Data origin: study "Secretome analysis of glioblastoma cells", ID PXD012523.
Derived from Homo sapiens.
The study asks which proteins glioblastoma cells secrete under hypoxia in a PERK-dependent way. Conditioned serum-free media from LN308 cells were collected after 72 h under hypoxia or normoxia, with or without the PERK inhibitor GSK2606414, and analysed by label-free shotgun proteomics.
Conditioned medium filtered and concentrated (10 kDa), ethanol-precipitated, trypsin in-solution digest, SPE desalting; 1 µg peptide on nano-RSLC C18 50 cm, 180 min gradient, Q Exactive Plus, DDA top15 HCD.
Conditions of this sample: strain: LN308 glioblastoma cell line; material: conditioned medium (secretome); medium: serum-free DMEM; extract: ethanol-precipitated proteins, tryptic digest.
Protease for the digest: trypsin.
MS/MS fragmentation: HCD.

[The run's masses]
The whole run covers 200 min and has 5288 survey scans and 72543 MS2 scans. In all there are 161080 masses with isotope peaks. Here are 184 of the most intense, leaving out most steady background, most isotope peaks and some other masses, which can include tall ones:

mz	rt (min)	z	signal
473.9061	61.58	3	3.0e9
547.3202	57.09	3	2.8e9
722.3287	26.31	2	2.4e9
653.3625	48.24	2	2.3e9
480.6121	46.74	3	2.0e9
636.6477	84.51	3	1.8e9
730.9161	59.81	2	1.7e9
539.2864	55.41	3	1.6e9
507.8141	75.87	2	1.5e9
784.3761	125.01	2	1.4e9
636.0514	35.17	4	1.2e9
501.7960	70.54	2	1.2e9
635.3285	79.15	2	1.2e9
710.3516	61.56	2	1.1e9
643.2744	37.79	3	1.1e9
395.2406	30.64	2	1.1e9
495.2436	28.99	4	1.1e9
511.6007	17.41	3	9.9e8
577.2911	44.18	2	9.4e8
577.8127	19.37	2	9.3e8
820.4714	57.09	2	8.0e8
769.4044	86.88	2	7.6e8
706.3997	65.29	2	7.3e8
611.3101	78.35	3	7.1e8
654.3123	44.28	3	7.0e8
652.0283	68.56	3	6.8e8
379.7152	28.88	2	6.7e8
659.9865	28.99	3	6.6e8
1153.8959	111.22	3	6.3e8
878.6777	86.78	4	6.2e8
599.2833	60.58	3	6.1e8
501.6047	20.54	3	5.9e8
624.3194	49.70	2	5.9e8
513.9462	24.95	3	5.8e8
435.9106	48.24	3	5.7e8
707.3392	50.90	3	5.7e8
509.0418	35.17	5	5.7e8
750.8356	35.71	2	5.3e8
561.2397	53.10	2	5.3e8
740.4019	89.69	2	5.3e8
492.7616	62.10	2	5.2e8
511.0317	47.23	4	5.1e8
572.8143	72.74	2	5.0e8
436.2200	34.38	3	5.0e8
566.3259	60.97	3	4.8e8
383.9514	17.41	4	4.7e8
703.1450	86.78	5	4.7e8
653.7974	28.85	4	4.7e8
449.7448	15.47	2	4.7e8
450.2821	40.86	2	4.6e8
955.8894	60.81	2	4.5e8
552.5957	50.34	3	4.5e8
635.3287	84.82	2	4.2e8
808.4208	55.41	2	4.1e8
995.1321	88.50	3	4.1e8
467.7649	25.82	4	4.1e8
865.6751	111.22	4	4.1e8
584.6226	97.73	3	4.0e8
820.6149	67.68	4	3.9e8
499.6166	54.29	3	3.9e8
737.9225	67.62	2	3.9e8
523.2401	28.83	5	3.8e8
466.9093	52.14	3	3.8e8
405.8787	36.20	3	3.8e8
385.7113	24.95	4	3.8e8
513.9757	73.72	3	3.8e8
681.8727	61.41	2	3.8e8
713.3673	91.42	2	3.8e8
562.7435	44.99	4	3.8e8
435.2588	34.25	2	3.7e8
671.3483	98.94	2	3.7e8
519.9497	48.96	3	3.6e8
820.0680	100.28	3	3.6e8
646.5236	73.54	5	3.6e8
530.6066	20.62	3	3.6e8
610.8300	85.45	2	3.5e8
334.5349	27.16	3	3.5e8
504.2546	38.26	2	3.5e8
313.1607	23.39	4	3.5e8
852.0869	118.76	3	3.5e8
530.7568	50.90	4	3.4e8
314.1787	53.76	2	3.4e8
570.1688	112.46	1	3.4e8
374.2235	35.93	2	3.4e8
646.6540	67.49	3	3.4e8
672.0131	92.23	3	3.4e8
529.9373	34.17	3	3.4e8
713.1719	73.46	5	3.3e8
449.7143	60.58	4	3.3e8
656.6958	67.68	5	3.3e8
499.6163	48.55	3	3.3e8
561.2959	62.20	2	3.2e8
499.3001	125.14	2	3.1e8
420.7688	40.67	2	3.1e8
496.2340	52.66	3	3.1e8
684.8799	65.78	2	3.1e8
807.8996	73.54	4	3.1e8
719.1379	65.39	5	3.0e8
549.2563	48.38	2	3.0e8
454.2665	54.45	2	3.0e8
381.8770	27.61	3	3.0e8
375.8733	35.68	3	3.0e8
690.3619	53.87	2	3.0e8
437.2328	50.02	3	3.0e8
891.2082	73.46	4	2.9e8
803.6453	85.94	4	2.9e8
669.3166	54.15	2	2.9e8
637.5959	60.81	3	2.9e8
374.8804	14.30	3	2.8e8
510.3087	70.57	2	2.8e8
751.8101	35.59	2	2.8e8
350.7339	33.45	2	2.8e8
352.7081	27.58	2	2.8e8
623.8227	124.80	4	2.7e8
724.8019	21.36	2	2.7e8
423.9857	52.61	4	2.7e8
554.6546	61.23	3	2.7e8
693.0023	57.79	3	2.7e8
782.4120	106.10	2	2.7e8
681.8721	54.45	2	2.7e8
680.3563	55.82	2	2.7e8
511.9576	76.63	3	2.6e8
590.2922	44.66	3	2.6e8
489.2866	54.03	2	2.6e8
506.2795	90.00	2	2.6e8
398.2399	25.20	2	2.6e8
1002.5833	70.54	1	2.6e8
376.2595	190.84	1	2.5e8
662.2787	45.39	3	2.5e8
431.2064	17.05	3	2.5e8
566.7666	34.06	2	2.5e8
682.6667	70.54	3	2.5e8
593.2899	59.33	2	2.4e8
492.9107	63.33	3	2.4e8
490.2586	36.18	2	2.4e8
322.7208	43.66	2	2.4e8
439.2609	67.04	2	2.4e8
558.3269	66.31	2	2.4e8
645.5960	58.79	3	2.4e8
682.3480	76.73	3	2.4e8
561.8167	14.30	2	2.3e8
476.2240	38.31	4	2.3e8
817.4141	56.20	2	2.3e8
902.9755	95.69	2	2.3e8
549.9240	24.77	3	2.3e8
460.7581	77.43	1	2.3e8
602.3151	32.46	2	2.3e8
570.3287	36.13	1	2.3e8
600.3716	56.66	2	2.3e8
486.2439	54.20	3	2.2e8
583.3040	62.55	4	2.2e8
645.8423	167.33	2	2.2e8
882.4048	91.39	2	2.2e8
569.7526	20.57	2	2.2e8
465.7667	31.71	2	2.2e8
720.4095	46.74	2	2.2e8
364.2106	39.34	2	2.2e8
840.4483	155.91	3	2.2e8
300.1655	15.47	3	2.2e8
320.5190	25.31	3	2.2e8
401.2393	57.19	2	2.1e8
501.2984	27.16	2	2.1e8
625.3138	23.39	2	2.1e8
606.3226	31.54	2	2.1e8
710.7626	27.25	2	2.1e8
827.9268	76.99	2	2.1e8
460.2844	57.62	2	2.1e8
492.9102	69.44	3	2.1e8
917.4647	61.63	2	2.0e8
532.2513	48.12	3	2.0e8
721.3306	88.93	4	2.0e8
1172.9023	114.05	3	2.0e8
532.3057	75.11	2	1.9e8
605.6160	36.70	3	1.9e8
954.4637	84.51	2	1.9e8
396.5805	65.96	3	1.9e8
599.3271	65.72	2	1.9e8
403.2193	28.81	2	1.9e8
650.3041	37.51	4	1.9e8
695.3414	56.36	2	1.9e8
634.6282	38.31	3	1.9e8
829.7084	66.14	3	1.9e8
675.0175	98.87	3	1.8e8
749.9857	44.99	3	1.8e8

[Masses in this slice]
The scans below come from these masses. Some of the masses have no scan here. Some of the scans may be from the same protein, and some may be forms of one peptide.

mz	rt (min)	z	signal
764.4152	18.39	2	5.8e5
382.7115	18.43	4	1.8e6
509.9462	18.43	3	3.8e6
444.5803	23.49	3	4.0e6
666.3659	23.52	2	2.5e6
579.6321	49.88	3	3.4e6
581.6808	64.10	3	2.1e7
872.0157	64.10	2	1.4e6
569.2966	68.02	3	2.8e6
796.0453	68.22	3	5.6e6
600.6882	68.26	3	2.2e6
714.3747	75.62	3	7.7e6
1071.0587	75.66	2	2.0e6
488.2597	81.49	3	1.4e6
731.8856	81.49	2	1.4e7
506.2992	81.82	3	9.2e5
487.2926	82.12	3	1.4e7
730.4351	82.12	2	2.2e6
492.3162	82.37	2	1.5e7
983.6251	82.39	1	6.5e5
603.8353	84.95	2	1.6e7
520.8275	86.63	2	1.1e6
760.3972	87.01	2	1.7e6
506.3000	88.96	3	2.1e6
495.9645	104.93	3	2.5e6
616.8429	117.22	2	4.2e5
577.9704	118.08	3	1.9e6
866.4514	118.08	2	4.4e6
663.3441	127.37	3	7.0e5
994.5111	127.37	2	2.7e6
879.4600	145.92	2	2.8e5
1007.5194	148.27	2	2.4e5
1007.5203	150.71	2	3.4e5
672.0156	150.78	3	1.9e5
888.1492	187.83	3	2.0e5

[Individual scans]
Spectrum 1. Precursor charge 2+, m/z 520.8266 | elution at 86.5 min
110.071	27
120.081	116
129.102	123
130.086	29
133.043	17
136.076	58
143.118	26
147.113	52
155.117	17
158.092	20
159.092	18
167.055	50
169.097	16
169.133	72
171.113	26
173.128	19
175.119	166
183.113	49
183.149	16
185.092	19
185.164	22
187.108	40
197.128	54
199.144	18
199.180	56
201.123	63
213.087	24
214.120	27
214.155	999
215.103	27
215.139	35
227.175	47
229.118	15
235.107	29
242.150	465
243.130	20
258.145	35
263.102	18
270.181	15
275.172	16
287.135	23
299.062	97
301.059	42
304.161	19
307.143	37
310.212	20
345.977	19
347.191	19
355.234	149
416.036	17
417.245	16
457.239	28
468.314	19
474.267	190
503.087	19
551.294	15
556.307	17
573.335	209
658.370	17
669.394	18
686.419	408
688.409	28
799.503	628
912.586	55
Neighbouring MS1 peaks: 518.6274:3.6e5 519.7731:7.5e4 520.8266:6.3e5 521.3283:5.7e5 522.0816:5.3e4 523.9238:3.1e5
Proposed peptide: (+57.02)-ALILVGLER [highly likely]
Source protein: Collagen alpha-3(VI) chain (COL6A3, P12111)
Labelled peaks:
| m/z | ion |
|---|---|
| 175.119 | y1 +R |
| 304.161 | y2 +E |
| 417.245 | y3 +L |
| 474.267 | y4 +G |
| 573.335 | y5 +V |
| 686.419 | y6 +L |
| 799.503 | y7 +I |
| 912.586 | y8 +L |
| 242.150 | b2 +(+57.02)-AL |
| 355.234 | b3 +I |
| 468.314 | b4 +L |
| 158.092 | y1-17 |
| 287.135 | y2-17 |
| 457.239 | y4-17 |
| 556.307 | y5-17 |
| 669.394 | y6-17 |
| 214.155 | a2 |
| 143.118 | int GL-28 |
| 171.113 | int GL |
| 199.180 | int LI-28 |
| 227.175 | int LI |
| 270.181 | int LVG |

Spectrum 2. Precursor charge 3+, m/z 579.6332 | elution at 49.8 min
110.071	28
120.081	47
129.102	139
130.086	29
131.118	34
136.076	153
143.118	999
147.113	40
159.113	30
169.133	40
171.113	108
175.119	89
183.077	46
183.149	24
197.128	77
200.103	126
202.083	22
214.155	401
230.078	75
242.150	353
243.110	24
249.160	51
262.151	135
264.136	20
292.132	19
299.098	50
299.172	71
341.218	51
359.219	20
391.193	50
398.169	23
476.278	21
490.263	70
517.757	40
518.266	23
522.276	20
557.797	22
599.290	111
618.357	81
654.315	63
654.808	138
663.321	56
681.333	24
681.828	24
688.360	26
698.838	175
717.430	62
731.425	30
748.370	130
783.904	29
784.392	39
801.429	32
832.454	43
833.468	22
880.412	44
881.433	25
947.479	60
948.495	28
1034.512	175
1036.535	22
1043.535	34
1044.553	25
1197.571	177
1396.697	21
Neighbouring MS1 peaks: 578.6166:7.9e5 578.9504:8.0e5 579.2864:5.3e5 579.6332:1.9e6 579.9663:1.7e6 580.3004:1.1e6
Proposed peptide: (+57.02)-IAVAQYSDDVKVESR [highly likely]
Source protein: Collagen alpha-3(VI) chain (COL6A3, P12111)
Labelled peaks:
| m/z | ion |
|---|---|
| 175.119 | y1 +R |
| 262.151 | y2 +S |
| 391.193 | y3 +E |
| 490.263 | y4 +V |
| 618.357 | y5 +K |
| 717.430 | y6 +V |
| 359.219 | y6^2 |
| 832.454 | y7 +D |
| 947.479 | y8 +D |
| 1034.512 | y9 +S |
| 517.757 | y9^2 |
| 1197.571 | y10 +Y |
| 599.290 | y10^2 |
| 663.321 | y11^2 +Q |
| 698.838 | y12^2 +A |
| 748.370 | y13^2 +V |
| 171.113 | b1 +(+57.02)-I |
| 242.150 | b2 +A |
| 341.218 | b3 +V |
| 654.315 | y11-18^2 |
| 654.808 | y11-17^2 |
| 143.118 | a1 |
| 214.155 | a2 |
| 200.103 | int AQ |
| 264.136 | int QY-28 |
| 292.132 | int QY |
| 299.172 | int VAQ |
| 136.076 | imm(Y) |

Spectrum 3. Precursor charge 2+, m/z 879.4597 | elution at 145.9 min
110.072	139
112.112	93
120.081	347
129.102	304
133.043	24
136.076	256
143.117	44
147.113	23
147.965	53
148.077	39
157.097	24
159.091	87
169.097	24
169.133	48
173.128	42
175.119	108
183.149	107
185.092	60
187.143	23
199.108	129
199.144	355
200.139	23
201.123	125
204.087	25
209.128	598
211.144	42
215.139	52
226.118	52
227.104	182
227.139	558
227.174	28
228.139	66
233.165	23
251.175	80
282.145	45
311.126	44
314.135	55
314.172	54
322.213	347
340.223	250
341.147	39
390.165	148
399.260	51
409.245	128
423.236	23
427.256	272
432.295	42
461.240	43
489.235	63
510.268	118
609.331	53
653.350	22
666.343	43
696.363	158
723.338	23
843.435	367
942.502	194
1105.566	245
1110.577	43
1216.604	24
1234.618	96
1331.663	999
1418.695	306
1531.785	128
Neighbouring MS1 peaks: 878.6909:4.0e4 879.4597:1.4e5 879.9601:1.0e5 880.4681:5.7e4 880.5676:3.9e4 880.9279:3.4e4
Proposed peptide: (+26.02)-ISLSPEYVFSVSTFR [highly likely]
Source protein: Collagen alpha-3(VI) chain (COL6A3, P12111)
Labelled peaks:
| m/z | ion |
|---|---|
| 175.119 | y1 +R |
| 423.236 | y3 +TF |
| 510.268 | y4 +S |
| 609.331 | y5 +V |
| 696.363 | y6 +S |
| 843.435 | y7 +F |
| 942.502 | y8 +V |
| 1105.566 | y9 +Y |
| 1234.618 | y10 +E |
| 1331.663 | y11 +P |
| 1418.695 | y12 +S |
| 1531.785 | y13 +L |
| 227.139 | b2 +(+26.02)-IS |
| 340.223 | b3 +L |
| 427.256 | b4 +S |
| 653.350 | b6 +PE |
| 1216.604 | y10-18 |
| 209.128 | b2-18 |
| 322.213 | b3-18 |
| 409.245 | b4-18 |
| 112.112 | a1 |
| 199.144 | a2 |
| 399.260 | a4 |
| 157.097 | int SP-28 |
| 173.128 | int SL-28 |
| 185.092 | int SP |
| 199.108 | int PE-28 |
| 201.123 | int SL |
| 227.104 | int PE |
| 314.135 | int SPE |
| 390.165 | int PEY |
| 489.235 | int PEYV |
| 723.338 | int PEYVFS |
| 120.081 | imm(F) |
| 136.076 | imm(Y) |

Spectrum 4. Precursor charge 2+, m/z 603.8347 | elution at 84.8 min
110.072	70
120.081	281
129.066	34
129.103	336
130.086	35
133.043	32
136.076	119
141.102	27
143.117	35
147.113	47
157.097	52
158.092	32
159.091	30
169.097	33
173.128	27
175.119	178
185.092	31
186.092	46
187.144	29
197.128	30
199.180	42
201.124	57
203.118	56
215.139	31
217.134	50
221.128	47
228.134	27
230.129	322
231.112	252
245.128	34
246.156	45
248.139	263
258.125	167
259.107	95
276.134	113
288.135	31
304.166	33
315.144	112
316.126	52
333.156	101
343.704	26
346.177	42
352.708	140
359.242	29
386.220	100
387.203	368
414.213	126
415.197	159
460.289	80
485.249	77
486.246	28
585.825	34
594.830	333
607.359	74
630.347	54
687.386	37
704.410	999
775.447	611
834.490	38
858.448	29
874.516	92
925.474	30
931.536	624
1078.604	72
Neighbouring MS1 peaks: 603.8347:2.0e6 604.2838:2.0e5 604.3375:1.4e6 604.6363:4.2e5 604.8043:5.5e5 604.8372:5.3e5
Proposed peptide: QFGVAPFTIAR [almost certain]
Source protein: Collagen alpha-3(VI) chain (COL6A3, P12111)
Labelled peaks:
| m/z | ion |
|---|---|
| 175.119 | y1 +R |
| 246.156 | y2 +A |
| 359.242 | y3 +I |
| 460.289 | y4 +T |
| 607.359 | y5 +F |
| 704.410 | y6 +P |
| 352.708 | y6^2 |
| 775.447 | y7 +A |
| 874.516 | y8 +V |
| 931.536 | y9 +G |
| 1078.604 | y10 +F |
| 276.134 | b2 +QF |
| 333.156 | b3 +G |
| 158.092 | y1-17 |
| 687.386 | y6-17 |
| 343.704 | y6-18^2 |
| 258.125 | b2-18 |
| 259.107 | b2-17 |
| 315.144 | b3-18 |
| 316.126 | b3-17 |
| 414.213 | b4-18 |
| 415.197 | b4-17 |
| 485.249 | b5-18 |
| 248.139 | a2 |
| 594.830 | p-18^2 |
| 129.103 | int GV-28 |
| 141.102 | int AP-28 |
| 157.097 | int GV |
| 169.097 | int AP |
| 187.144 | int TI-28 |
| 197.128 | int TI-18 |
| 215.139 | int TI |
| 217.134 | int PF-28 |
| 228.134 | int GVA |
| 245.128 | int PF |
| 304.166 | int FGV |
| 346.177 | int PFT |
| 120.081 | imm(F) |

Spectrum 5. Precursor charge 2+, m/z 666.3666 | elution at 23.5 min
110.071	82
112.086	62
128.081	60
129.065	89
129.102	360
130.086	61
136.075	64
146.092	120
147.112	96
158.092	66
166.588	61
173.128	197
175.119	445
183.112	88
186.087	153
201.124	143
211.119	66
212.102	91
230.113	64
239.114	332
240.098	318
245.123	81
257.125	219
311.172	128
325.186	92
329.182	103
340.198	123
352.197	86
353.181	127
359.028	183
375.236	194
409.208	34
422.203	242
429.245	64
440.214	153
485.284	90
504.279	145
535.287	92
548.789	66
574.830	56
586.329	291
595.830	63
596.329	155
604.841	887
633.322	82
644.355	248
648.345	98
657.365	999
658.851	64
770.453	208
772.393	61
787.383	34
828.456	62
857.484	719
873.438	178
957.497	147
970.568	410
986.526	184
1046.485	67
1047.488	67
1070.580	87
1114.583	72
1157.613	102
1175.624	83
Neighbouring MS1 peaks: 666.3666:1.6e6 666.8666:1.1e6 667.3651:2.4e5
Proposed peptide: VTQLTREELSR [almost certain]
Source protein: Collagen alpha-3(VI) chain (COL6A3, P12111)
Labelled peaks:
| m/z | ion |
|---|---|
| 175.119 | y1 +R |
| 375.236 | y3 +LS |
| 504.279 | y4 +E |
| 633.322 | y5 +E |
| 201.124 | b2 +VT |
| 329.182 | b3 +Q |
| 828.456 | b7 |
| 957.497 | b8 +E |
| 1070.580 | b9 +L |
| 1157.613 | b10 +S |
| 158.092 | y1-17 |
| 245.123 | y2-17 |
| 772.393 | y6-17 |
| 873.438 | y7-17 |
| 986.526 | y8-17 |
| 1114.583 | y9-17 |
| 183.112 | b2-18 |
| 311.172 | b3-18 |
| 173.128 | a2 |
| 657.365 | p-18^2 |
| 112.086 | imm(R-17) |

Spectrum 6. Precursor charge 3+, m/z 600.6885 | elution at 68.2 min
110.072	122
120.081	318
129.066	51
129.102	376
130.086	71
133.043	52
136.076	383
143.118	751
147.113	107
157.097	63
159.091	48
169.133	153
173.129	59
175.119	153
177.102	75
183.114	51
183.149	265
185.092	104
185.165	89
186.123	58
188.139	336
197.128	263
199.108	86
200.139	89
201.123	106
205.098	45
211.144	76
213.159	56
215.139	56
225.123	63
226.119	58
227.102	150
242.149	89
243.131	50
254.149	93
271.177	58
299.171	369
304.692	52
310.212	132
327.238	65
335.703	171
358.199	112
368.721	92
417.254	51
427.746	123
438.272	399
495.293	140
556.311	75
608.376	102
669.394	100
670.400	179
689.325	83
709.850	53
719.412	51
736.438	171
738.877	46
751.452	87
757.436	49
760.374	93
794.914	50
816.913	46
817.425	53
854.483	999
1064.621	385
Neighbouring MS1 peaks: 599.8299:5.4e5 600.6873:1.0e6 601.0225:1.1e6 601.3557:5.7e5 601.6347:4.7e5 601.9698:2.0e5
Proposed peptide: (+57.02)-LQPVLQPLPSPGVGGKR [about even]
Source protein: Collagen alpha-3(VI) chain (COL6A3, P12111), if the peptide is right
Labelled peaks:
| m/z | ion |
|---|---|
| 175.119 | y1 +R |
| 417.254 | y4 +GGK |
| 670.400 | y7 +PGV |
| 335.703 | y7^2 |
| 757.436 | y8 +S |
| 854.483 | y9 +P |
| 427.746 | y9^2 |
| 1064.621 | y11 +PL |
| 751.452 | y15^2 |
| 299.171 | b2 +(+57.02)-LQ |
| 495.293 | b4 +PV |
| 608.376 | b5 +L |
| 736.438 | b6 +Q |
| 719.412 | b6-17 |
| 143.118 | a1 |
| 271.177 | a2 |
| 129.102 | int GV-28 |
| 157.097 | int GV |
| 169.133 | int PV-28 |
| 183.149 | int PL-28 |
| 185.092 | int PS |
| 185.165 | int VL-28 |
| 186.123 | int GK |
| 197.128 | int PV |
| 211.144 | int PL |
| 213.159 | int VL |
| 226.119 | int QP |
| 242.149 | int LQ |
| 254.149 | int PGV |
| 310.212 | int PVL |
| 438.272 | int QPVL |

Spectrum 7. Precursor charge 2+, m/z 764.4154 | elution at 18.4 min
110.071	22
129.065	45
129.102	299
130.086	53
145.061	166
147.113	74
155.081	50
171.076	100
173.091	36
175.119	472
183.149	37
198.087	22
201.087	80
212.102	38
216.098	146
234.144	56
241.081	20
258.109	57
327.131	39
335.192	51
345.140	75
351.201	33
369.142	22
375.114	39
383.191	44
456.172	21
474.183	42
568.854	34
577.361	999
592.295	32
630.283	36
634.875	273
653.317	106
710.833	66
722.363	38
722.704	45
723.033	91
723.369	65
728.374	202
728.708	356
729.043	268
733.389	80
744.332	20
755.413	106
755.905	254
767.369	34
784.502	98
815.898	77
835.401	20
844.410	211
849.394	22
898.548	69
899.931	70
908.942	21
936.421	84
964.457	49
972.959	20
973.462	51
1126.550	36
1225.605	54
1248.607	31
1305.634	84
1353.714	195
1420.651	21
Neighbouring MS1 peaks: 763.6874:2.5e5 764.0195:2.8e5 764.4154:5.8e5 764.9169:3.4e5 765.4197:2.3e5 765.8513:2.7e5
Proposed peptide: SGDDVRNPSVVVKR [almost certain]
Source protein: Collagen alpha-3(VI) chain (COL6A3, P12111)
Labelled peaks:
| m/z | ion |
|---|---|
| 175.119 | y1 +R |
| 784.502 | y7 |
| 898.548 | y8 +N |
| 577.361 | y10^2 +VR |
| 634.875 | y11^2 +D |
| 145.061 | b2 +SG |
| 375.114 | b4 +DD |
| 474.183 | b5 +V |
| 630.283 | b6 +R |
| 744.332 | b7 +N |
| 1126.550 | b11 |
| 1225.605 | b12 +V |
| 1353.714 | b13 +K |
| 568.854 | y10-17^2 |
| 456.172 | b5-18 |
| 755.413 | p-18^2 |
| 755.905 | p-17^2 |
| 212.102 | int NP |

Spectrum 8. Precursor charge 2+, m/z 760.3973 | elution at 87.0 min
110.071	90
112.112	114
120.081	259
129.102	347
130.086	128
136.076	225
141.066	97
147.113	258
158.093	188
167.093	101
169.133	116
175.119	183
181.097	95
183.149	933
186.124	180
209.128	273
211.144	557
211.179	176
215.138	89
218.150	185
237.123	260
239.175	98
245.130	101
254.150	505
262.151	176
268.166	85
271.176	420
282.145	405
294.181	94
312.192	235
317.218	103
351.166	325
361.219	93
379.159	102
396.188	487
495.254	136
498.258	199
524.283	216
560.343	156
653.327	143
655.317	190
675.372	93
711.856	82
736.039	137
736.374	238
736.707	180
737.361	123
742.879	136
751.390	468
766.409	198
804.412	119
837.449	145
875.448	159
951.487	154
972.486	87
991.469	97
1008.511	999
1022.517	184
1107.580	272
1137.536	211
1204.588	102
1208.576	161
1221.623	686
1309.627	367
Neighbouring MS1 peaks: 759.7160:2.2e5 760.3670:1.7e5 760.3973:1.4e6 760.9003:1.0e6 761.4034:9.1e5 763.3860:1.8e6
Proposed peptide: none found

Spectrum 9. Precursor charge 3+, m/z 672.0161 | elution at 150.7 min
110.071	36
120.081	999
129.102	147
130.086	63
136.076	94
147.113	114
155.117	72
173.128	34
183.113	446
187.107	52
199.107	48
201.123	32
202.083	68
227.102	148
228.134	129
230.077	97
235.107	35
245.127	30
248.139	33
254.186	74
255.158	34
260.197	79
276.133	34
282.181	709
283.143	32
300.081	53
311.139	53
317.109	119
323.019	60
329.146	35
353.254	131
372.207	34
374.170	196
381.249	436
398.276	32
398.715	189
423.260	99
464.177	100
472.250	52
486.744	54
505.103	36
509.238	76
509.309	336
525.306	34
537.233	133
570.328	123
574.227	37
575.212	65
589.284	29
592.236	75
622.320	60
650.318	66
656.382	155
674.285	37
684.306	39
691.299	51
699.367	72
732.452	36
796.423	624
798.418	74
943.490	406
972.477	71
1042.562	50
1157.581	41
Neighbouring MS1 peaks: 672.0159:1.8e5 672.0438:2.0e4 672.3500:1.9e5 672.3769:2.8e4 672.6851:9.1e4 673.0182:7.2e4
Proposed peptide: (+26.02)-VGVVQFSNDVFPEFYLK [highly likely]
Source protein: Collagen alpha-3(VI) chain (COL6A3, P12111)
Labelled peaks:
| m/z | ion |
|---|---|
| 147.113 | y1 +K |
| 260.197 | y2 +L |
| 423.260 | y3 +Y |
| 570.328 | y4 +F |
| 699.367 | y5 +E |
| 796.423 | y6 +P |
| 398.715 | y6^2 |
| 943.490 | y7 +F |
| 472.250 | y7^2 |
| 1042.562 | y8 +V |
| 1157.581 | y9 +D |
| 183.113 | b2 +(+26.02)-VG |
| 282.181 | b3 +V |
| 381.249 | b4 +V |
| 509.309 | b5 +Q |
| 656.382 | b6 +F |
| 972.477 | b9 +SND |
| 129.102 | y1-18 |
| 130.086 | y1-17 |
| 155.117 | a2 |
| 254.186 | a3 |
| 353.254 | a4 |
| 199.107 | int PE-28 |
| 202.083 | int SN |
| 227.102 | int PE |
| 228.134 | int VQ |
| 230.077 | int ND |
| 235.107 | int FS |
| 245.127 | int FP |
| 248.139 | int QF-28 |
| 276.133 | int QF |
| 283.143 | int FY-28 |
| 311.139 | int FY |
| 317.109 | int SND |
| 329.146 | int NDV |
| 374.170 | int FPE |
| 464.177 | int FSND |
| 537.233 | int PEFY |
| 650.318 | int PEFYL |
| 120.081 | imm(F) |
| 136.076 | imm(Y) |

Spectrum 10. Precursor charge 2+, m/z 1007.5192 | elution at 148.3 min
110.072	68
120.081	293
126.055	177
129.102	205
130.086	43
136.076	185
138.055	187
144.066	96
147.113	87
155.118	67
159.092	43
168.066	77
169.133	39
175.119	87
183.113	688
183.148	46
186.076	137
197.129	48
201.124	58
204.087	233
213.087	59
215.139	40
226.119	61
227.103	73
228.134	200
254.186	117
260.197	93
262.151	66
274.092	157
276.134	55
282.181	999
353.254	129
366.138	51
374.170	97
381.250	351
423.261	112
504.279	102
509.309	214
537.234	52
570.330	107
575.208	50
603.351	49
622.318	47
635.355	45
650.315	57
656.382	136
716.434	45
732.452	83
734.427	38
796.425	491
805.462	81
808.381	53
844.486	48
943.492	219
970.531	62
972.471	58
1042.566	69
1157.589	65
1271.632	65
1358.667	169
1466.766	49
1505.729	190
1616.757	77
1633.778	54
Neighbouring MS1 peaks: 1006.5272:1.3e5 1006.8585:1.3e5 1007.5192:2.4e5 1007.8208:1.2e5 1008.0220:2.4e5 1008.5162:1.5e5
Same neutral mass as scan 9, in a different charge state, but 2 min earlier. The peaks in common include scan 9's y1, y2, y3, y4, y6, y7, y8 and y9.
Proposed peptide: (+26.02)-VGVVQFSNDVFPEFYLK [highly likely]
Source protein: Collagen alpha-3(VI) chain (COL6A3, P12111)
Labelled peaks:
| m/z | ion |
|---|---|
| 147.113 | y1 +K |
| 260.197 | y2 +L |
| 423.261 | y3 +Y |
| 570.330 | y4 +F |
| 796.425 | y6 +PE |
| 943.492 | y7 +F |
| 1042.566 | y8 +V |
| 1157.589 | y9 +D |
| 1271.632 | y10 +N |
| 1358.667 | y11 +S |
| 1505.729 | y12 +F |
| 1633.778 | y13 +Q |
| 183.113 | b2 +(+26.02)-VG |
| 282.181 | b3 +V |
| 381.250 | b4 +V |
| 509.309 | b5 +Q |
| 656.382 | b6 +F |
| 972.471 | b9 +SND |
| 129.102 | y1-18 |
| 130.086 | y1-17 |
| 1616.757 | y13-17 |
| 155.118 | a2 |
| 254.186 | a3 |
| 353.254 | a4 |
| 227.103 | int PE |
| 228.134 | int VQ |
| 276.134 | int QF |
| 374.170 | int FPE |
| 537.234 | int PEFY |
| 650.315 | int PEFYL |
| 120.081 | imm(F) |
| 136.076 | imm(Y) |

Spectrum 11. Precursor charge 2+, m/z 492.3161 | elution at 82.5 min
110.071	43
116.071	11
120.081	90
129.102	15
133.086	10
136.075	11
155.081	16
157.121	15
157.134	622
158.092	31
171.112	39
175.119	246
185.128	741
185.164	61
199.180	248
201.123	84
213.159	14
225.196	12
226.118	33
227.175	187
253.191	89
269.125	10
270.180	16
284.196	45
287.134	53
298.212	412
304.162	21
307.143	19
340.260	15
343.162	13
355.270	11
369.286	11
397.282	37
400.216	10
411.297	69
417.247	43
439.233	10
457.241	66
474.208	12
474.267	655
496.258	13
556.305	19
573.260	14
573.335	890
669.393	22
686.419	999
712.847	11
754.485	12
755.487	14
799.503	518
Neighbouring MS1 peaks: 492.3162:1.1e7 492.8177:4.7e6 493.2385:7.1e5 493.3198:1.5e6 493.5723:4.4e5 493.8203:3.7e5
Compared with scan 1, this peptide measures about 57.02 Da lighter. Recurring here: that scan's y1, y2, y3, y4, y5, y6 and y7. Shifted by that mass: that scan's b2 to 185.128, b3 to 298.212, b4 to 411.297.
Proposed peptide: ALILVGLER [almost certain]
Source protein: Collagen alpha-3(VI) chain (COL6A3, P12111)
Labelled peaks:
| m/z | ion |
|---|---|
| 175.119 | y1 +R |
| 304.162 | y2 +E |
| 417.247 | y3 +L |
| 474.267 | y4 +G |
| 573.335 | y5 +V |
| 686.419 | y6 +L |
| 799.503 | y7 +I |
| 185.128 | b2 +AL |
| 298.212 | b3 +I |
| 411.297 | b4 +L |
| 158.092 | y1-17 |
| 287.134 | y2-17 |
| 400.216 | y3-17 |
| 457.241 | y4-17 |
| 556.305 | y5-17 |
| 669.393 | y6-17 |
| 157.134 | a2 |
| 171.112 | int GL |
| 185.164 | int LV-28 |
| 199.180 | int LI-28 |
| 213.159 | int LV |
| 227.175 | int LI |
| 270.180 | int LVG |
| 340.260 | int LIL |

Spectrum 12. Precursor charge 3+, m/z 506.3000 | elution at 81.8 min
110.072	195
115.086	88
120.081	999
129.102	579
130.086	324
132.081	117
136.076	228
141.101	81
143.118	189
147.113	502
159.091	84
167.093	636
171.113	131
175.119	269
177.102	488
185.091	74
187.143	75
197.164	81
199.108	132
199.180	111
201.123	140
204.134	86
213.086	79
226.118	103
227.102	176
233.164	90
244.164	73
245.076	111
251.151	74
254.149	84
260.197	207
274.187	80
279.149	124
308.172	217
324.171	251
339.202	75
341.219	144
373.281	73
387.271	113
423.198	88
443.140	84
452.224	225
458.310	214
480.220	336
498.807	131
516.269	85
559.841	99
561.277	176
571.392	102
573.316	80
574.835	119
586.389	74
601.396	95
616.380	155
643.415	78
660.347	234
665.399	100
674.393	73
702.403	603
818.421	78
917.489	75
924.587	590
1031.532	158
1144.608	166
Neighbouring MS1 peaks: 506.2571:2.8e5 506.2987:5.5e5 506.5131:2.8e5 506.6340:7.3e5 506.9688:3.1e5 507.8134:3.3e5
Proposed peptide: IGDLH(+57.02)PQIVNLLK [highly likely]
Source protein: Collagen alpha-3(VI) chain (COL6A3, P12111)
Labelled peaks:
| m/z | ion |
|---|---|
| 147.113 | y1 +K |
| 260.197 | y2 +L |
| 373.281 | y3 +L |
| 187.143 | y3^2 |
| 244.164 | y4^2 +N |
| 586.389 | y5 +V |
| 924.587 | y8 +PQI |
| 559.841 | y9^2 +H(+57.02) |
| 616.380 | y10^2 +L |
| 702.403 | y12^2 +GD |
| 171.113 | b2 +IG |
| 818.421 | b7 |
| 1144.608 | b10 +IVN |
| 129.102 | y1-18 |
| 130.086 | y1-17 |
| 143.118 | a2 |
| 339.202 | int PQI |
| 341.219 | int QIV |
| 423.198 | int DLH(+57.02) |
| 480.220 | int GDLH(+57.02) |
| 665.399 | int PQIVNL |
| 110.072 | imm(H) |

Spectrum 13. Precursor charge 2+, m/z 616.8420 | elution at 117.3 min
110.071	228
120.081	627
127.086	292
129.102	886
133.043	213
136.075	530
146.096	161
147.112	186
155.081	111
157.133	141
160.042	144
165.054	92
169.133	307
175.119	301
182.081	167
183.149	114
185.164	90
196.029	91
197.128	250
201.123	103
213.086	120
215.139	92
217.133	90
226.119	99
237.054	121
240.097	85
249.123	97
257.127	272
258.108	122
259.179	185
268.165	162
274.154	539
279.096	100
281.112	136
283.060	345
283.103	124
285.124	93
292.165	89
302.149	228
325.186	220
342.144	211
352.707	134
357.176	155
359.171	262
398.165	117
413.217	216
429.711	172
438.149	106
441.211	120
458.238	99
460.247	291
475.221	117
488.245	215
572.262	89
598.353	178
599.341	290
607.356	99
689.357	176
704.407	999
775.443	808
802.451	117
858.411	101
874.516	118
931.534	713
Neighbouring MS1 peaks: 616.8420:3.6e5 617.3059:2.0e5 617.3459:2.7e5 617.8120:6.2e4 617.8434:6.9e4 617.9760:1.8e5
Compared with scan 4, the neutral mass is about 26.01 Da heavier. Shared peaks include scan 4's y1, y5, y6, y6^2, y7, y8 and y9. Moved by the same mass: that scan's b2 to 302.149, b3 to 359.171.
Proposed peptide: (+26.02)-QFGVAPFTIAR [more likely than not]
Source protein: Collagen alpha-3(VI) chain (COL6A3, P12111), if the peptide is right
Labelled peaks:
| m/z | ion |
|---|---|
| 175.119 | y1 +R |
| 607.356 | y5 |
| 704.407 | y6 +P |
| 352.707 | y6^2 |
| 775.443 | y7 +A |
| 874.516 | y8 +V |
| 931.534 | y9 +G |
| 155.081 | b1 +(+26.02)-Q |
| 302.149 | b2 +F |
| 359.171 | b3 +G |
| 458.238 | b4 +V |
| 285.124 | b2-17 |
| 342.144 | b3-17 |
| 441.211 | b4-17 |
| 127.086 | a1 |
| 274.154 | a2 |
| 197.128 | int TI-18 |
| 215.139 | int TI |
| 249.123 | int FT |
| 268.165 | int VAP |
| 325.186 | int GVAP |
| 120.081 | imm(F) |

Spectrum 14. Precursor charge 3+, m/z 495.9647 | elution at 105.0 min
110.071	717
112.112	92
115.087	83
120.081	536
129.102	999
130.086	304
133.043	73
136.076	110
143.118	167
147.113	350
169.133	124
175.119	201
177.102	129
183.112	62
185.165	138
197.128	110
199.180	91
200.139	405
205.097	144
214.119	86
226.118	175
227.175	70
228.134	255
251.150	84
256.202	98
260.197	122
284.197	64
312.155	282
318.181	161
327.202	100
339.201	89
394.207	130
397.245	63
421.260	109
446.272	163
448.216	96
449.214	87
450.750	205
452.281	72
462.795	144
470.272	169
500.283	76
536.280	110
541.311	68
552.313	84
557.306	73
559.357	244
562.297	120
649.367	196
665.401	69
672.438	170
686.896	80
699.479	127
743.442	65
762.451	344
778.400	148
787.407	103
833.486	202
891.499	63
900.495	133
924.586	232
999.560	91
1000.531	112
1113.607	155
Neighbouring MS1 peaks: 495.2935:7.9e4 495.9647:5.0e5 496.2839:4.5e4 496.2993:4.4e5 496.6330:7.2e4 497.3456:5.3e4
Relative to scan 12, this peptide measures about 31.01 Da lighter. Shared peaks include that scan's y1, y2 and y8. Shifted by that mass: scan 12's b7 to 787.407, b10 to 1113.607.
Proposed peptide: (+26.02)-IGDLHPQIVNLLK [more likely than not]
Source protein: Collagen alpha-3(VI) chain (COL6A3, P12111), if the peptide is right
Labelled peaks:
| m/z | ion |
|---|---|
| 147.113 | y1 +K |
| 260.197 | y2 +L |
| 699.479 | y6 |
| 924.586 | y8 +PQ |
| 462.795 | y8^2 |
| 197.128 | b2 +(+26.02)-IG |
| 312.155 | b3 +D |
| 562.297 | b5 +LH |
| 787.407 | b7 +PQ |
| 394.207 | b7^2 |
| 900.495 | b8 +I |
| 450.750 | b8^2 |
| 999.560 | b9 +V |
| 500.283 | b9^2 |
| 1113.607 | b10 +N |
| 557.306 | b10^2 |
| 129.102 | y1-18 |
| 130.086 | y1-17 |
| 112.112 | a1 |
| 169.133 | a2 |
| 743.442 | p^2 |
| 327.202 | int IVN |
| 339.201 | int PQI |
| 552.313 | int PQIVN |
| 665.401 | int PQIVNL |
| 110.071 | imm(H) |

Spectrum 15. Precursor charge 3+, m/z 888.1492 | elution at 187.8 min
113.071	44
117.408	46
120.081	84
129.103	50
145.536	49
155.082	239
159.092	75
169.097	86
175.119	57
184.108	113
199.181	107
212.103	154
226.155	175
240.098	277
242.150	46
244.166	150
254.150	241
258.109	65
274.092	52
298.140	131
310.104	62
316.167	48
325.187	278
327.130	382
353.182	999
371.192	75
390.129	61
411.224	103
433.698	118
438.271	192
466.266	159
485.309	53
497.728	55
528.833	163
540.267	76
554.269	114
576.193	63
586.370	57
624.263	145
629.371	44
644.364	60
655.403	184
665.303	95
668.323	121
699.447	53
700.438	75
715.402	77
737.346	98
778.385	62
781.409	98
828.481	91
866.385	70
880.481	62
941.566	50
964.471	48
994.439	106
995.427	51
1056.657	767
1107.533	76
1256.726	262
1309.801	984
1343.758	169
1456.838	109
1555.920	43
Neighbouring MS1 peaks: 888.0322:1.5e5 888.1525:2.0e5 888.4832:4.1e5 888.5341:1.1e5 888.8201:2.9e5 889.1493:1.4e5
Proposed peptide: (+26.02)-NADPAELEQIVLSPAFILAAESLPK [highly likely]
Source protein: Collagen alpha-3(VI) chain (COL6A3, P12111)
Labelled peaks:
| m/z | ion |
|---|---|
| 244.166 | y2 +PK |
| 644.364 | y6 |
| 715.402 | y7 +A |
| 828.481 | y8 +L |
| 941.566 | y9 +I |
| 1256.726 | y12 +PAF |
| 1343.758 | y13 +S |
| 1456.838 | y14 +L |
| 1555.920 | y15 +V |
| 212.103 | b2 +(+26.02)-NA |
| 327.130 | b3 +D |
| 624.263 | b6 +PAE |
| 737.346 | b7 +L |
| 866.385 | b8 +E |
| 994.439 | b9 +Q |
| 1107.533 | b10 +I |
| 129.103 | y1-18 |
| 226.155 | y2-18 |
| 310.104 | b3-17 |
| 113.071 | a1 |
| 184.108 | a2 |
| 298.140 | int PAE |
| 316.167 | int PAF |
| 353.182 | int LEQ-18 |
| 371.192 | int LEQ |
| 411.224 | int PAEL |
| 540.267 | int PAELE |
| 668.323 | int PAELEQ |
| 120.081 | imm(F) |

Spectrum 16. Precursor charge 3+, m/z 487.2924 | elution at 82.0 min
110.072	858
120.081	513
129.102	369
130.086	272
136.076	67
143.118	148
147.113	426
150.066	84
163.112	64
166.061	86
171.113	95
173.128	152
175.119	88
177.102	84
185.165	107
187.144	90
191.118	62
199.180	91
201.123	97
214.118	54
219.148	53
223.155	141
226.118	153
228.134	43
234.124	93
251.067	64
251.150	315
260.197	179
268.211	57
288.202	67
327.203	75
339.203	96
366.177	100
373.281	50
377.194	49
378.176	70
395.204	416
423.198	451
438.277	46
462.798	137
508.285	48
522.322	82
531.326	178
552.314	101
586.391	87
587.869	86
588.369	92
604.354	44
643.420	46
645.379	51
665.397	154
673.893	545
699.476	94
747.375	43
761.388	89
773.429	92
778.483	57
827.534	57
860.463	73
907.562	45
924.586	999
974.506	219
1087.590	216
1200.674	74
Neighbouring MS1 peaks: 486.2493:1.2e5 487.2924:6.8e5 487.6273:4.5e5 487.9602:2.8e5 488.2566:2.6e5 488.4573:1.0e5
Against scan 12, this peptide measures about 57.02 Da lighter. The peaks in common include that scan's b2, y1, y2, y3, y3^2, y5 and y8. Shifted by that mass, divided by the ion's charge: that scan's b7 to 761.388, b10 to 1087.590, y9^2 to 531.326, y10^2 to 587.869, y12^2 to 673.893.
Proposed peptide: IGDLHPQIVNLLK [almost certain]
Source protein: Collagen alpha-3(VI) chain (COL6A3, P12111)
Labelled peaks:
| m/z | ion |
|---|---|
| 147.113 | y1 +K |
| 260.197 | y2 +L |
| 373.281 | y3 +L |
| 187.144 | y3^2 |
| 586.391 | y5 +VN |
| 699.476 | y6 +I |
| 827.534 | y7 +Q |
| 924.586 | y8 +P |
| 462.798 | y8^2 |
| 531.326 | y9^2 +H |
| 587.869 | y10^2 +L |
| 645.379 | y11^2 +D |
| 673.893 | y12^2 +G |
| 171.113 | b2 +IG |
| 761.388 | b7 |
| 1087.590 | b10 +IVN |
| 1200.674 | b11 +L |
| 129.102 | y1-18 |
| 130.086 | y1-17 |
| 907.562 | y8-17 |
| 143.118 | a2 |
| 214.118 | int VN |
| 223.155 | int LH-28 |
| 226.118 | int PQ |
| 228.134 | int NL |
| 251.150 | int LH |
| 327.203 | int IVN |
| 339.203 | int PQI |
| 366.177 | int DLH |
| 423.198 | int GDLH |
| 552.314 | int PQIVN |
| 665.397 | int PQIVNL |
| 110.072 | imm(H) |
| 588.369 | y10^2 isotope |

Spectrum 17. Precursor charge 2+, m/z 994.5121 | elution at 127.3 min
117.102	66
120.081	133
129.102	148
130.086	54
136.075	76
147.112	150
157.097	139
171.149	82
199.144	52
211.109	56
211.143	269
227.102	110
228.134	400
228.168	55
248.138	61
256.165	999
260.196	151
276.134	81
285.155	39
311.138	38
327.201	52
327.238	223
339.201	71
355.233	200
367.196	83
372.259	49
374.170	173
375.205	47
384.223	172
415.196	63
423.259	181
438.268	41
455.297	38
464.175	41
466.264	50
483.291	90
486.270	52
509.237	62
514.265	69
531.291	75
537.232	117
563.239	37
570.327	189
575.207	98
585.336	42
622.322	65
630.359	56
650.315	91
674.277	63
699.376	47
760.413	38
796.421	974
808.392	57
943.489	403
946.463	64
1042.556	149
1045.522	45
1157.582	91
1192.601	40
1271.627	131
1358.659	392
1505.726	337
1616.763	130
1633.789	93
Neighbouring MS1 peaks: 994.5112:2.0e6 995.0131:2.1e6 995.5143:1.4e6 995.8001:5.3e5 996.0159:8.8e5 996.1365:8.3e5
Compared with scan 10, the neutral mass is about 26.01 Da lighter. The peaks in common include that scan's y6, y7, y8, y9, y10, y11, y12 and y13. Shifted by that mass: scan 10's b2 to 157.097, b3 to 256.165, b4 to 355.233, b5 to 483.291, b6 to 630.359.
Proposed peptide: VGVVQFSNDVFPEFYLK [almost certain]
Source protein: Collagen alpha-3(VI) chain (COL6A3, P12111)
Labelled peaks:
| m/z | ion |
|---|---|
| 147.112 | y1 +K |
| 260.196 | y2 +L |
| 423.259 | y3 +Y |
| 570.327 | y4 +F |
| 699.376 | y5 +E |
| 796.421 | y6 +P |
| 943.489 | y7 +F |
| 1042.556 | y8 +V |
| 1157.582 | y9 +D |
| 1271.627 | y10 +N |
| 1358.659 | y11 +S |
| 1505.726 | y12 +F |
| 1633.789 | y13 +Q |
| 157.097 | b2 +VG |
| 256.165 | b3 +V |
| 355.233 | b4 +V |
| 483.291 | b5 +Q |
| 630.359 | b6 +F |
| 946.463 | b9 +SND |
| 1045.522 | b10 +V |
| 1192.601 | b11 +F |
| 130.086 | y1-17 |
| 1616.763 | y13-17 |
| 808.392 | y13-18^2 |
| 466.264 | b5-17 |
| 129.102 | a2 |
| 228.168 | a3 |
| 327.238 | a4 |
| 455.297 | a5 |
| 171.149 | int VV-28 |
| 199.144 | int VV |
| 227.102 | int PE |
| 228.134 | int VQ |
| 248.138 | int QF-28 |
| 276.134 | int QF |
| 311.138 | int FY |
| 327.201 | int VVQ |
| 374.170 | int FPE |
| 384.223 | int GVVQ |
| 464.175 | int FSND |
| 537.232 | int PEFY |
| 650.315 | int PEFYL |
| 120.081 | imm(F) |
| 136.075 | imm(Y) |

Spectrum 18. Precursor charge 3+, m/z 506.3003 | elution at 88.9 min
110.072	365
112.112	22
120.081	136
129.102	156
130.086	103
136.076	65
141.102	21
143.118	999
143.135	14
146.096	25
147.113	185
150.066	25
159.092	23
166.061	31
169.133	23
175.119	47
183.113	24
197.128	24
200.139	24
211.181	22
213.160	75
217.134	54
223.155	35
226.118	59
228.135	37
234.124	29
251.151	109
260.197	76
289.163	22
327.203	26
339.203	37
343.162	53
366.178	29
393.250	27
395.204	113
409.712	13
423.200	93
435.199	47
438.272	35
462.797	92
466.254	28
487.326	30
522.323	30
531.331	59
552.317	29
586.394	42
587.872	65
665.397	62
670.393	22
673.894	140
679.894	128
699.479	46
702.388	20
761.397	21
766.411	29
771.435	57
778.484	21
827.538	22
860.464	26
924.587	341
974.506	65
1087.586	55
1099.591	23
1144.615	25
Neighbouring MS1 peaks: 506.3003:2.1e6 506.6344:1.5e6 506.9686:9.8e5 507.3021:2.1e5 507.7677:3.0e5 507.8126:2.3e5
The same precursor as scan 12, but 7 min later. A modification may sit on another residue here, which would move the fragments between the two sites. The peaks in common include that scan's b10, y1, y2, y5 and y8.
Proposed peptide: (+57.02)-IGDLHPQIVNLLK [highly likely]
Source protein: Collagen alpha-3(VI) chain (COL6A3, P12111)
Labelled peaks:
| m/z | ion |
|---|---|
| 147.113 | y1 +K |
| 260.197 | y2 +L |
| 487.326 | y4 +NL |
| 586.394 | y5 +V |
| 699.479 | y6 +I |
| 827.538 | y7 +Q |
| 924.587 | y8 +P |
| 462.797 | y8^2 |
| 531.331 | y9^2 +H |
| 587.872 | y10^2 +L |
| 673.894 | y12^2 +GD |
| 228.135 | b2 +(+57.02)-IG |
| 343.162 | b3 +D |
| 409.712 | b7^2 |
| 466.254 | b8^2 +I |
| 1144.615 | b10 +VN |
| 129.102 | y1-18 |
| 130.086 | y1-17 |
| 143.118 | a1 |
| 200.139 | a2 |
| 213.160 | int IV |
| 223.155 | int LH-28 |
| 226.118 | int PQ |
| 251.151 | int LH |
| 327.203 | int IVN |
| 339.203 | int PQI |
| 366.178 | int DLH |
| 423.200 | int GDLH |
| 438.272 | int PQIV |
| 552.317 | int PQIVN |
| 665.397 | int PQIVNL |
| 110.072 | imm(H) |

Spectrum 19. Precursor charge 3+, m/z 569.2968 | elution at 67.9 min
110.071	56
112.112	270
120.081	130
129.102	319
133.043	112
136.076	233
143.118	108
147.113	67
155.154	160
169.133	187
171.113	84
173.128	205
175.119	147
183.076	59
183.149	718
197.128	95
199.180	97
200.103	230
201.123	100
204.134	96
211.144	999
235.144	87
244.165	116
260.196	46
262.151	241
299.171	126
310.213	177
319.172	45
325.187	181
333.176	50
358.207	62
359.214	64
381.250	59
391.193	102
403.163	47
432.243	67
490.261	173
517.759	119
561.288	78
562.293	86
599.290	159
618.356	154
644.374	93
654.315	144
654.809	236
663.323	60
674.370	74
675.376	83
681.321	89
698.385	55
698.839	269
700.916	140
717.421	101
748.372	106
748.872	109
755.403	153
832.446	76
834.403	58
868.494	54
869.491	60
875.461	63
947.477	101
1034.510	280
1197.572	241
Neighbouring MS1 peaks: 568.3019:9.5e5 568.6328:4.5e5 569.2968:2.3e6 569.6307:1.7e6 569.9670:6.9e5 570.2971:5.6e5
Relative to scan 2, the neutral mass is about 31.01 Da lighter. Recurring here: that scan's y8, y9, y9^2, y10, y10^2, y11^2, y12^2 and y13^2. Moved by the same mass: scan 2's b2 to 211.144, b3 to 310.213.
Proposed peptide: (+26.02)-IAVAQYSDDVKVESR [highly likely]
Source protein: Collagen alpha-3(VI) chain (COL6A3, P12111)
Labelled peaks:
| m/z | ion |
|---|---|
| 175.119 | y1 +R |
| 262.151 | y2 +S |
| 391.193 | y3 +E |
| 490.261 | y4 +V |
| 618.356 | y5 +K |
| 717.421 | y6 +V |
| 359.214 | y6^2 |
| 832.446 | y7 +D |
| 947.477 | y8 +D |
| 1034.510 | y9 +S |
| 517.759 | y9^2 |
| 1197.572 | y10 +Y |
| 599.290 | y10^2 |
| 663.323 | y11^2 +Q |
| 698.839 | y12^2 +A |
| 748.372 | y13^2 +V |
| 211.144 | b2 +(+26.02)-IA |
| 310.213 | b3 +V |
| 381.250 | b4 +A |
| 654.315 | y11-18^2 |
| 654.809 | y11-17^2 |
| 112.112 | a1 |
| 183.149 | a2 |
| 143.118 | int AV-28 |
| 171.113 | int AV |
| 200.103 | int AQ |
| 299.171 | int VAQ |
| 136.076 | imm(Y) |
| 748.872 | y13^2 isotope |

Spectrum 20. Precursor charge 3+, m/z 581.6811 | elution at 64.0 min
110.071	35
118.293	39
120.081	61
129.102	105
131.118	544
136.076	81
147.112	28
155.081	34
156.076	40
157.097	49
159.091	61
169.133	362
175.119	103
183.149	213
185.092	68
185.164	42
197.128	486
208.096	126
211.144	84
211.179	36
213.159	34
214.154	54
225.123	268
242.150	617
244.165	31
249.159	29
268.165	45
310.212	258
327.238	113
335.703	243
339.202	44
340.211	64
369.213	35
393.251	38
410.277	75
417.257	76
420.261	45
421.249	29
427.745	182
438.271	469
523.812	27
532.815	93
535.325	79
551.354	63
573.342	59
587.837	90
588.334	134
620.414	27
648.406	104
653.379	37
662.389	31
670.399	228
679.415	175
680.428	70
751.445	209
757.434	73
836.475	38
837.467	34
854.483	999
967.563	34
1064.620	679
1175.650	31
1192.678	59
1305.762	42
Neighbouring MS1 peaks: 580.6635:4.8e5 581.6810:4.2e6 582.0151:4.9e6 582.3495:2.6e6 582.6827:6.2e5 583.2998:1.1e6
Proposed peptide: LQPVLQPLPSPGVGGKR [almost certain]
Source protein: Collagen alpha-3(VI) chain (COL6A3, P12111)
Labelled peaks:
| m/z | ion |
|---|---|
| 175.119 | y1 +R |
| 417.257 | y4 +GGK |
| 573.342 | y6 +GV |
| 670.399 | y7 +P |
| 335.703 | y7^2 |
| 757.434 | y8 +S |
| 854.483 | y9 +P |
| 427.745 | y9^2 |
| 967.563 | y10 +L |
| 1064.620 | y11 +P |
| 532.815 | y11^2 |
| 1192.678 | y12 +Q |
| 1305.762 | y13 +L |
| 653.379 | y13^2 |
| 751.445 | y15^2 +PV |
| 242.150 | b2 +LQ |
| 339.202 | b3 +P |
| 438.271 | b4 +V |
| 551.354 | b5 +L |
| 679.415 | b6 +Q |
| 836.475 | y9-18 |
| 523.812 | y11-18^2 |
| 1175.650 | y12-17 |
| 587.837 | y12-18^2 |
| 588.334 | y12-17^2 |
| 225.123 | b2-17 |
| 420.261 | b4-18 |
| 662.389 | b6-17 |
| 214.154 | a2 |
| 410.277 | a4 |
| 129.102 | int GV-28 |
| 155.081 | int PG |
| 157.097 | int GV |
| 169.133 | int PV-28 |
| 183.149 | int PL-28 |
| 185.092 | int PS |
| 185.164 | int VL-28 |
| 197.128 | int PV |
| 211.144 | int PL |
| 213.159 | int VL |
| 310.212 | int PVL |
| 535.325 | int PVLQP |
| 648.406 | int PVLQPL |

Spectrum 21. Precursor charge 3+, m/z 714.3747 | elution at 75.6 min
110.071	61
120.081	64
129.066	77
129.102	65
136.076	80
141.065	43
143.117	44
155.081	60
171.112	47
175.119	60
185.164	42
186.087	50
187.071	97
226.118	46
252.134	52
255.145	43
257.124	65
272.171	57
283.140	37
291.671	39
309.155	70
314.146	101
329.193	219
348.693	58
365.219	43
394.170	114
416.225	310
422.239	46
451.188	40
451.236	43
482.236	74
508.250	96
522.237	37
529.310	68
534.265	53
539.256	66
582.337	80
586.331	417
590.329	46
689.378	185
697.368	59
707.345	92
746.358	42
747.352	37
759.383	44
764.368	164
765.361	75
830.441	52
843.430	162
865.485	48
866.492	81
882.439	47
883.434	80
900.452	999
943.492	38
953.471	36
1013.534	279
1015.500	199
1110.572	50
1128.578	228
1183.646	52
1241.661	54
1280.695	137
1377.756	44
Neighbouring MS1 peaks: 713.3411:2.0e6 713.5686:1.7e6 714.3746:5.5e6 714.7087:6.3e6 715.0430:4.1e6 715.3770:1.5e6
Proposed peptide: GAQGPAGPAGPPGLIGEQGISGPR [almost certain]
Source protein: Collagen alpha-3(VI) chain (COL6A3, P12111)
Labelled peaks:
| m/z | ion |
|---|---|
| 175.119 | y1 +R |
| 272.171 | y2 +P |
| 329.193 | y3 +G |
| 416.225 | y4 +S |
| 529.310 | y5 +I |
| 586.331 | y6 +G |
| 843.430 | y8 +EQ |
| 900.452 | y9 +G |
| 1013.534 | y10 +I |
| 1183.646 | y12 +GL |
| 1280.695 | y13 +P |
| 1377.756 | y14 +P |
| 689.378 | y14^2 |
| 830.441 | y18^2 |
| 129.066 | b2 +GA |
| 257.124 | b3 +Q |
| 314.146 | b4 +G |
| 482.236 | b6 +PA |
| 539.256 | b7 +G |
| 707.345 | b9 +PA |
| 764.368 | b10 +G |
| 1015.500 | b13 +PPG |
| 1128.578 | b14 +L |
| 1241.661 | b15 +I |
| 255.145 | y2-17 |
| 697.368 | y7-17 |
| 348.693 | y7-18^2 |
| 882.439 | y9-18 |
| 883.434 | y9-17 |
| 394.170 | b5-17 |
| 746.358 | b10-18 |
| 1110.572 | b14-18 |
| 143.117 | int GL-28 |
| 155.081 | int GP |
| 171.112 | int GL |
| 186.087 | int QG |
| 187.071 | int GE |
| 226.118 | int GPA |
| 252.134 | int GPP |
| 283.140 | int QGP |
| 309.155 | int GPPG |
| 365.219 | int PPGL |

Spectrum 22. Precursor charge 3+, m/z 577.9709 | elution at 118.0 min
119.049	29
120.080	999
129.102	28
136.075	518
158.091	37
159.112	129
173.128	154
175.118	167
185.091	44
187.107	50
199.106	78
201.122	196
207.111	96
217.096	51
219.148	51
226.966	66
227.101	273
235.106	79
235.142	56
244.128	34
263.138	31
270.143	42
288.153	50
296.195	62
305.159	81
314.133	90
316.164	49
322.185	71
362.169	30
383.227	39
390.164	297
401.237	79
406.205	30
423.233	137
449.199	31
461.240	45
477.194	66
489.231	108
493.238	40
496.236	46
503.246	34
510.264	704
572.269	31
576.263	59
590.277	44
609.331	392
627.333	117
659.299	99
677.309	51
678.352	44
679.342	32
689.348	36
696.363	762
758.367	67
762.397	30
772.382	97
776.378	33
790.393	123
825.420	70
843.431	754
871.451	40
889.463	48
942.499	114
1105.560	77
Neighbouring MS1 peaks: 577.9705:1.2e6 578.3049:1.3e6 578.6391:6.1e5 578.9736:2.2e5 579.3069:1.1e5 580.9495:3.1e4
Against scan 3, the neutral mass is about 26.01 Da lighter. Recurring here: that scan's y1, y3, y4, y5, y6, y7, y8 and y9. Moved by the same mass: scan 3's b2 to 201.122, b4 to 401.237, b6 to 627.333.
Proposed peptide: ISLSPEYVFSVSTFR [almost certain]
Source protein: Collagen alpha-3(VI) chain (COL6A3, P12111)
Labelled peaks:
| m/z | ion |
|---|---|
| 175.118 | y1 +R |
| 322.185 | y2 +F |
| 423.233 | y3 +T |
| 510.264 | y4 +S |
| 609.331 | y5 +V |
| 696.363 | y6 +S |
| 843.431 | y7 +F |
| 942.499 | y8 +V |
| 1105.560 | y9 +Y |
| 201.122 | b2 +IS |
| 401.237 | b4 +LS |
| 627.333 | b6 +PE |
| 790.393 | b7 +Y |
| 889.463 | b8 +V |
| 158.091 | y1-17 |
| 305.159 | y2-17 |
| 406.205 | y3-17 |
| 493.238 | y4-17 |
| 678.352 | y6-18 |
| 679.342 | y6-17 |
| 825.420 | y7-18 |
| 296.195 | b3-18 |
| 383.227 | b4-18 |
| 772.382 | b7-18 |
| 871.451 | b8-18 |
| 173.128 | a2 |
| 762.397 | a7 |
| 159.112 | int SV-28 |
| 185.091 | int SP |
| 187.107 | int SV |
| 199.106 | int PE-28 |
| 207.111 | int FS-28 |
| 217.096 | int FS-18 |
| 227.101 | int PE |
| 235.106 | int FS |
| 235.142 | int YV-28 |
| 263.138 | int YV |
| 270.143 | int SLS-18 |
| 288.153 | int SLS |
| 314.133 | int SPE |
| 390.164 | int PEY |
| 477.194 | int SPEY |
| 489.231 | int PEYV |
| 120.080 | imm(F) |
| 136.075 | imm(Y) |

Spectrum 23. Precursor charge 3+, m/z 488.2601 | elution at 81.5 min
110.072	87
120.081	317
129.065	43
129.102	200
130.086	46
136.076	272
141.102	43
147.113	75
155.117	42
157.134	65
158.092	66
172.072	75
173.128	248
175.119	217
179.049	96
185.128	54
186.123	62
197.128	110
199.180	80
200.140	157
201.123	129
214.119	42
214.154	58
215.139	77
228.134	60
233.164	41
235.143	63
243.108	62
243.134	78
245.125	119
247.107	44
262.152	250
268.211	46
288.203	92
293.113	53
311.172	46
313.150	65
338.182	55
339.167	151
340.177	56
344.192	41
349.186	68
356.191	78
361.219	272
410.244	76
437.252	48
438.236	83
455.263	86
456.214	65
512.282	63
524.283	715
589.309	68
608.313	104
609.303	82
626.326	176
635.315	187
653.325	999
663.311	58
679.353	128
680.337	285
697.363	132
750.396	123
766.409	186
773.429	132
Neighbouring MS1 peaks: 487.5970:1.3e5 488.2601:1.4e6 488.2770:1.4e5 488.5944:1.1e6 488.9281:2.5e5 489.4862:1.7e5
Proposed peptide: QINVGNALEYVSR [almost certain]
Source protein: Collagen alpha-3(VI) chain (COL6A3, P12111)
Labelled peaks:
| m/z | ion |
|---|---|
| 175.119 | y1 +R |
| 262.152 | y2 +S |
| 361.219 | y3 +V |
| 524.283 | y4 +Y |
| 653.325 | y5 +E |
| 766.409 | y6 +L |
| 356.191 | b3 +QIN |
| 455.263 | b4 +V |
| 512.282 | b5 +G |
| 626.326 | b6 +N |
| 697.363 | b7 +A |
| 158.092 | y1-17 |
| 245.125 | y2-17 |
| 344.192 | y3-17 |
| 635.315 | y5-18 |
| 338.182 | b3-18 |
| 339.167 | b3-17 |
| 437.252 | b4-18 |
| 438.236 | b4-17 |
| 608.313 | b6-18 |
| 609.303 | b6-17 |
| 679.353 | b7-18 |
| 680.337 | b7-17 |
| 214.154 | a2 |
| 157.134 | int AL-28 |
| 172.072 | int GN |
| 185.128 | int AL |
| 186.123 | int NV-28 |
| 200.140 | int IN-28 |
| 214.119 | int NV |
| 215.139 | int LE-28 |
| 228.134 | int IN |
| 243.108 | int GNA |
| 243.134 | int LE |
| 293.113 | int EY |
| 136.076 | imm(Y) |

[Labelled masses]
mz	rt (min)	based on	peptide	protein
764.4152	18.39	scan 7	SGDDVRNPSVVVKR	COL6A3
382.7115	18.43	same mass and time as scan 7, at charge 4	SGDDVRNPSVVVKR	COL6A3
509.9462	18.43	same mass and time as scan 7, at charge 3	SGDDVRNPSVVVKR	COL6A3
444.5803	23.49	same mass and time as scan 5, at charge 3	VTQLTREELSR	COL6A3
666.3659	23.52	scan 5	VTQLTREELSR	COL6A3
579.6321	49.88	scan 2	(+57.02)-IAVAQYSDDVKVESR	COL6A3
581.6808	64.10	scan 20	LQPVLQPLPSPGVGGKR	COL6A3
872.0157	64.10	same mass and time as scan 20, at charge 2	LQPVLQPLPSPGVGGKR	COL6A3
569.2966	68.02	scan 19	(+26.02)-IAVAQYSDDVKVESR	COL6A3
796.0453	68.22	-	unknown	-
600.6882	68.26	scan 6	(+57.02)-LQPVLQPLPSPGVGGKR (uncertain)	COL6A3, if the peptide is right
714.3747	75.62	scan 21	GAQGPAGPAGPPGLIGEQGISGPR	COL6A3
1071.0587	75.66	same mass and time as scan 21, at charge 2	GAQGPAGPAGPPGLIGEQGISGPR	COL6A3
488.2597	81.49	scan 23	QINVGNALEYVSR	COL6A3
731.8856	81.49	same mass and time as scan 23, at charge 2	QINVGNALEYVSR	COL6A3
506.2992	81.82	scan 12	IGDLH(+57.02)PQIVNLLK	COL6A3
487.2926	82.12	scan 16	IGDLHPQIVNLLK	COL6A3
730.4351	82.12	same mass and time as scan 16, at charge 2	IGDLHPQIVNLLK	COL6A3
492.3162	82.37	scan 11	ALILVGLER	COL6A3
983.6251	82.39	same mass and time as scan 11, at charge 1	ALILVGLER	COL6A3
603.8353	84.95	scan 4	QFGVAPFTIAR	COL6A3
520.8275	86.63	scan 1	(+57.02)-ALILVGLER	COL6A3
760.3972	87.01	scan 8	unknown	-
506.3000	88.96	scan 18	(+57.02)-IGDLHPQIVNLLK	COL6A3
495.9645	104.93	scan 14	(+26.02)-IGDLHPQIVNLLK (uncertain)	COL6A3, if the peptide is right
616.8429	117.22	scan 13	(+26.02)-QFGVAPFTIAR (uncertain)	COL6A3, if the peptide is right
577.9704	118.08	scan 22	ISLSPEYVFSVSTFR	COL6A3
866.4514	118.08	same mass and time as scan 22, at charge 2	ISLSPEYVFSVSTFR	COL6A3
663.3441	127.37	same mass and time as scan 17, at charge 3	VGVVQFSNDVFPEFYLK	COL6A3
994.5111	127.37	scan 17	VGVVQFSNDVFPEFYLK	COL6A3
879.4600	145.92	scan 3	(+26.02)-ISLSPEYVFSVSTFR	COL6A3
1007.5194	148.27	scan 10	(+26.02)-VGVVQFSNDVFPEFYLK	COL6A3
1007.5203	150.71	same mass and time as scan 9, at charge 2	(+26.02)-VGVVQFSNDVFPEFYLK	COL6A3
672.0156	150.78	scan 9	(+26.02)-VGVVQFSNDVFPEFYLK	COL6A3
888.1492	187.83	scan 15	(+26.02)-NADPAELEQIVLSPAFILAAESLPK	COL6A3

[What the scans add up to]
- Scans 1, 2, 3, 4, 5, 7, 9, 10, 11, 12, 15, 16, 17, 18, 19, 20, 21, 22 and 23: 12 peptides of Collagen alpha-3(VI) chain (COL6A3, P12111). These scans cover residues 875-889, 977-1014, 1144-1157, 1205-1232, 1309-1321, 1361-1371, 1381-1395, 1475-1491, 1976-1984 and 2228-2251 of its 3177 residues. Scans 6, 13 and 14 may belong here too.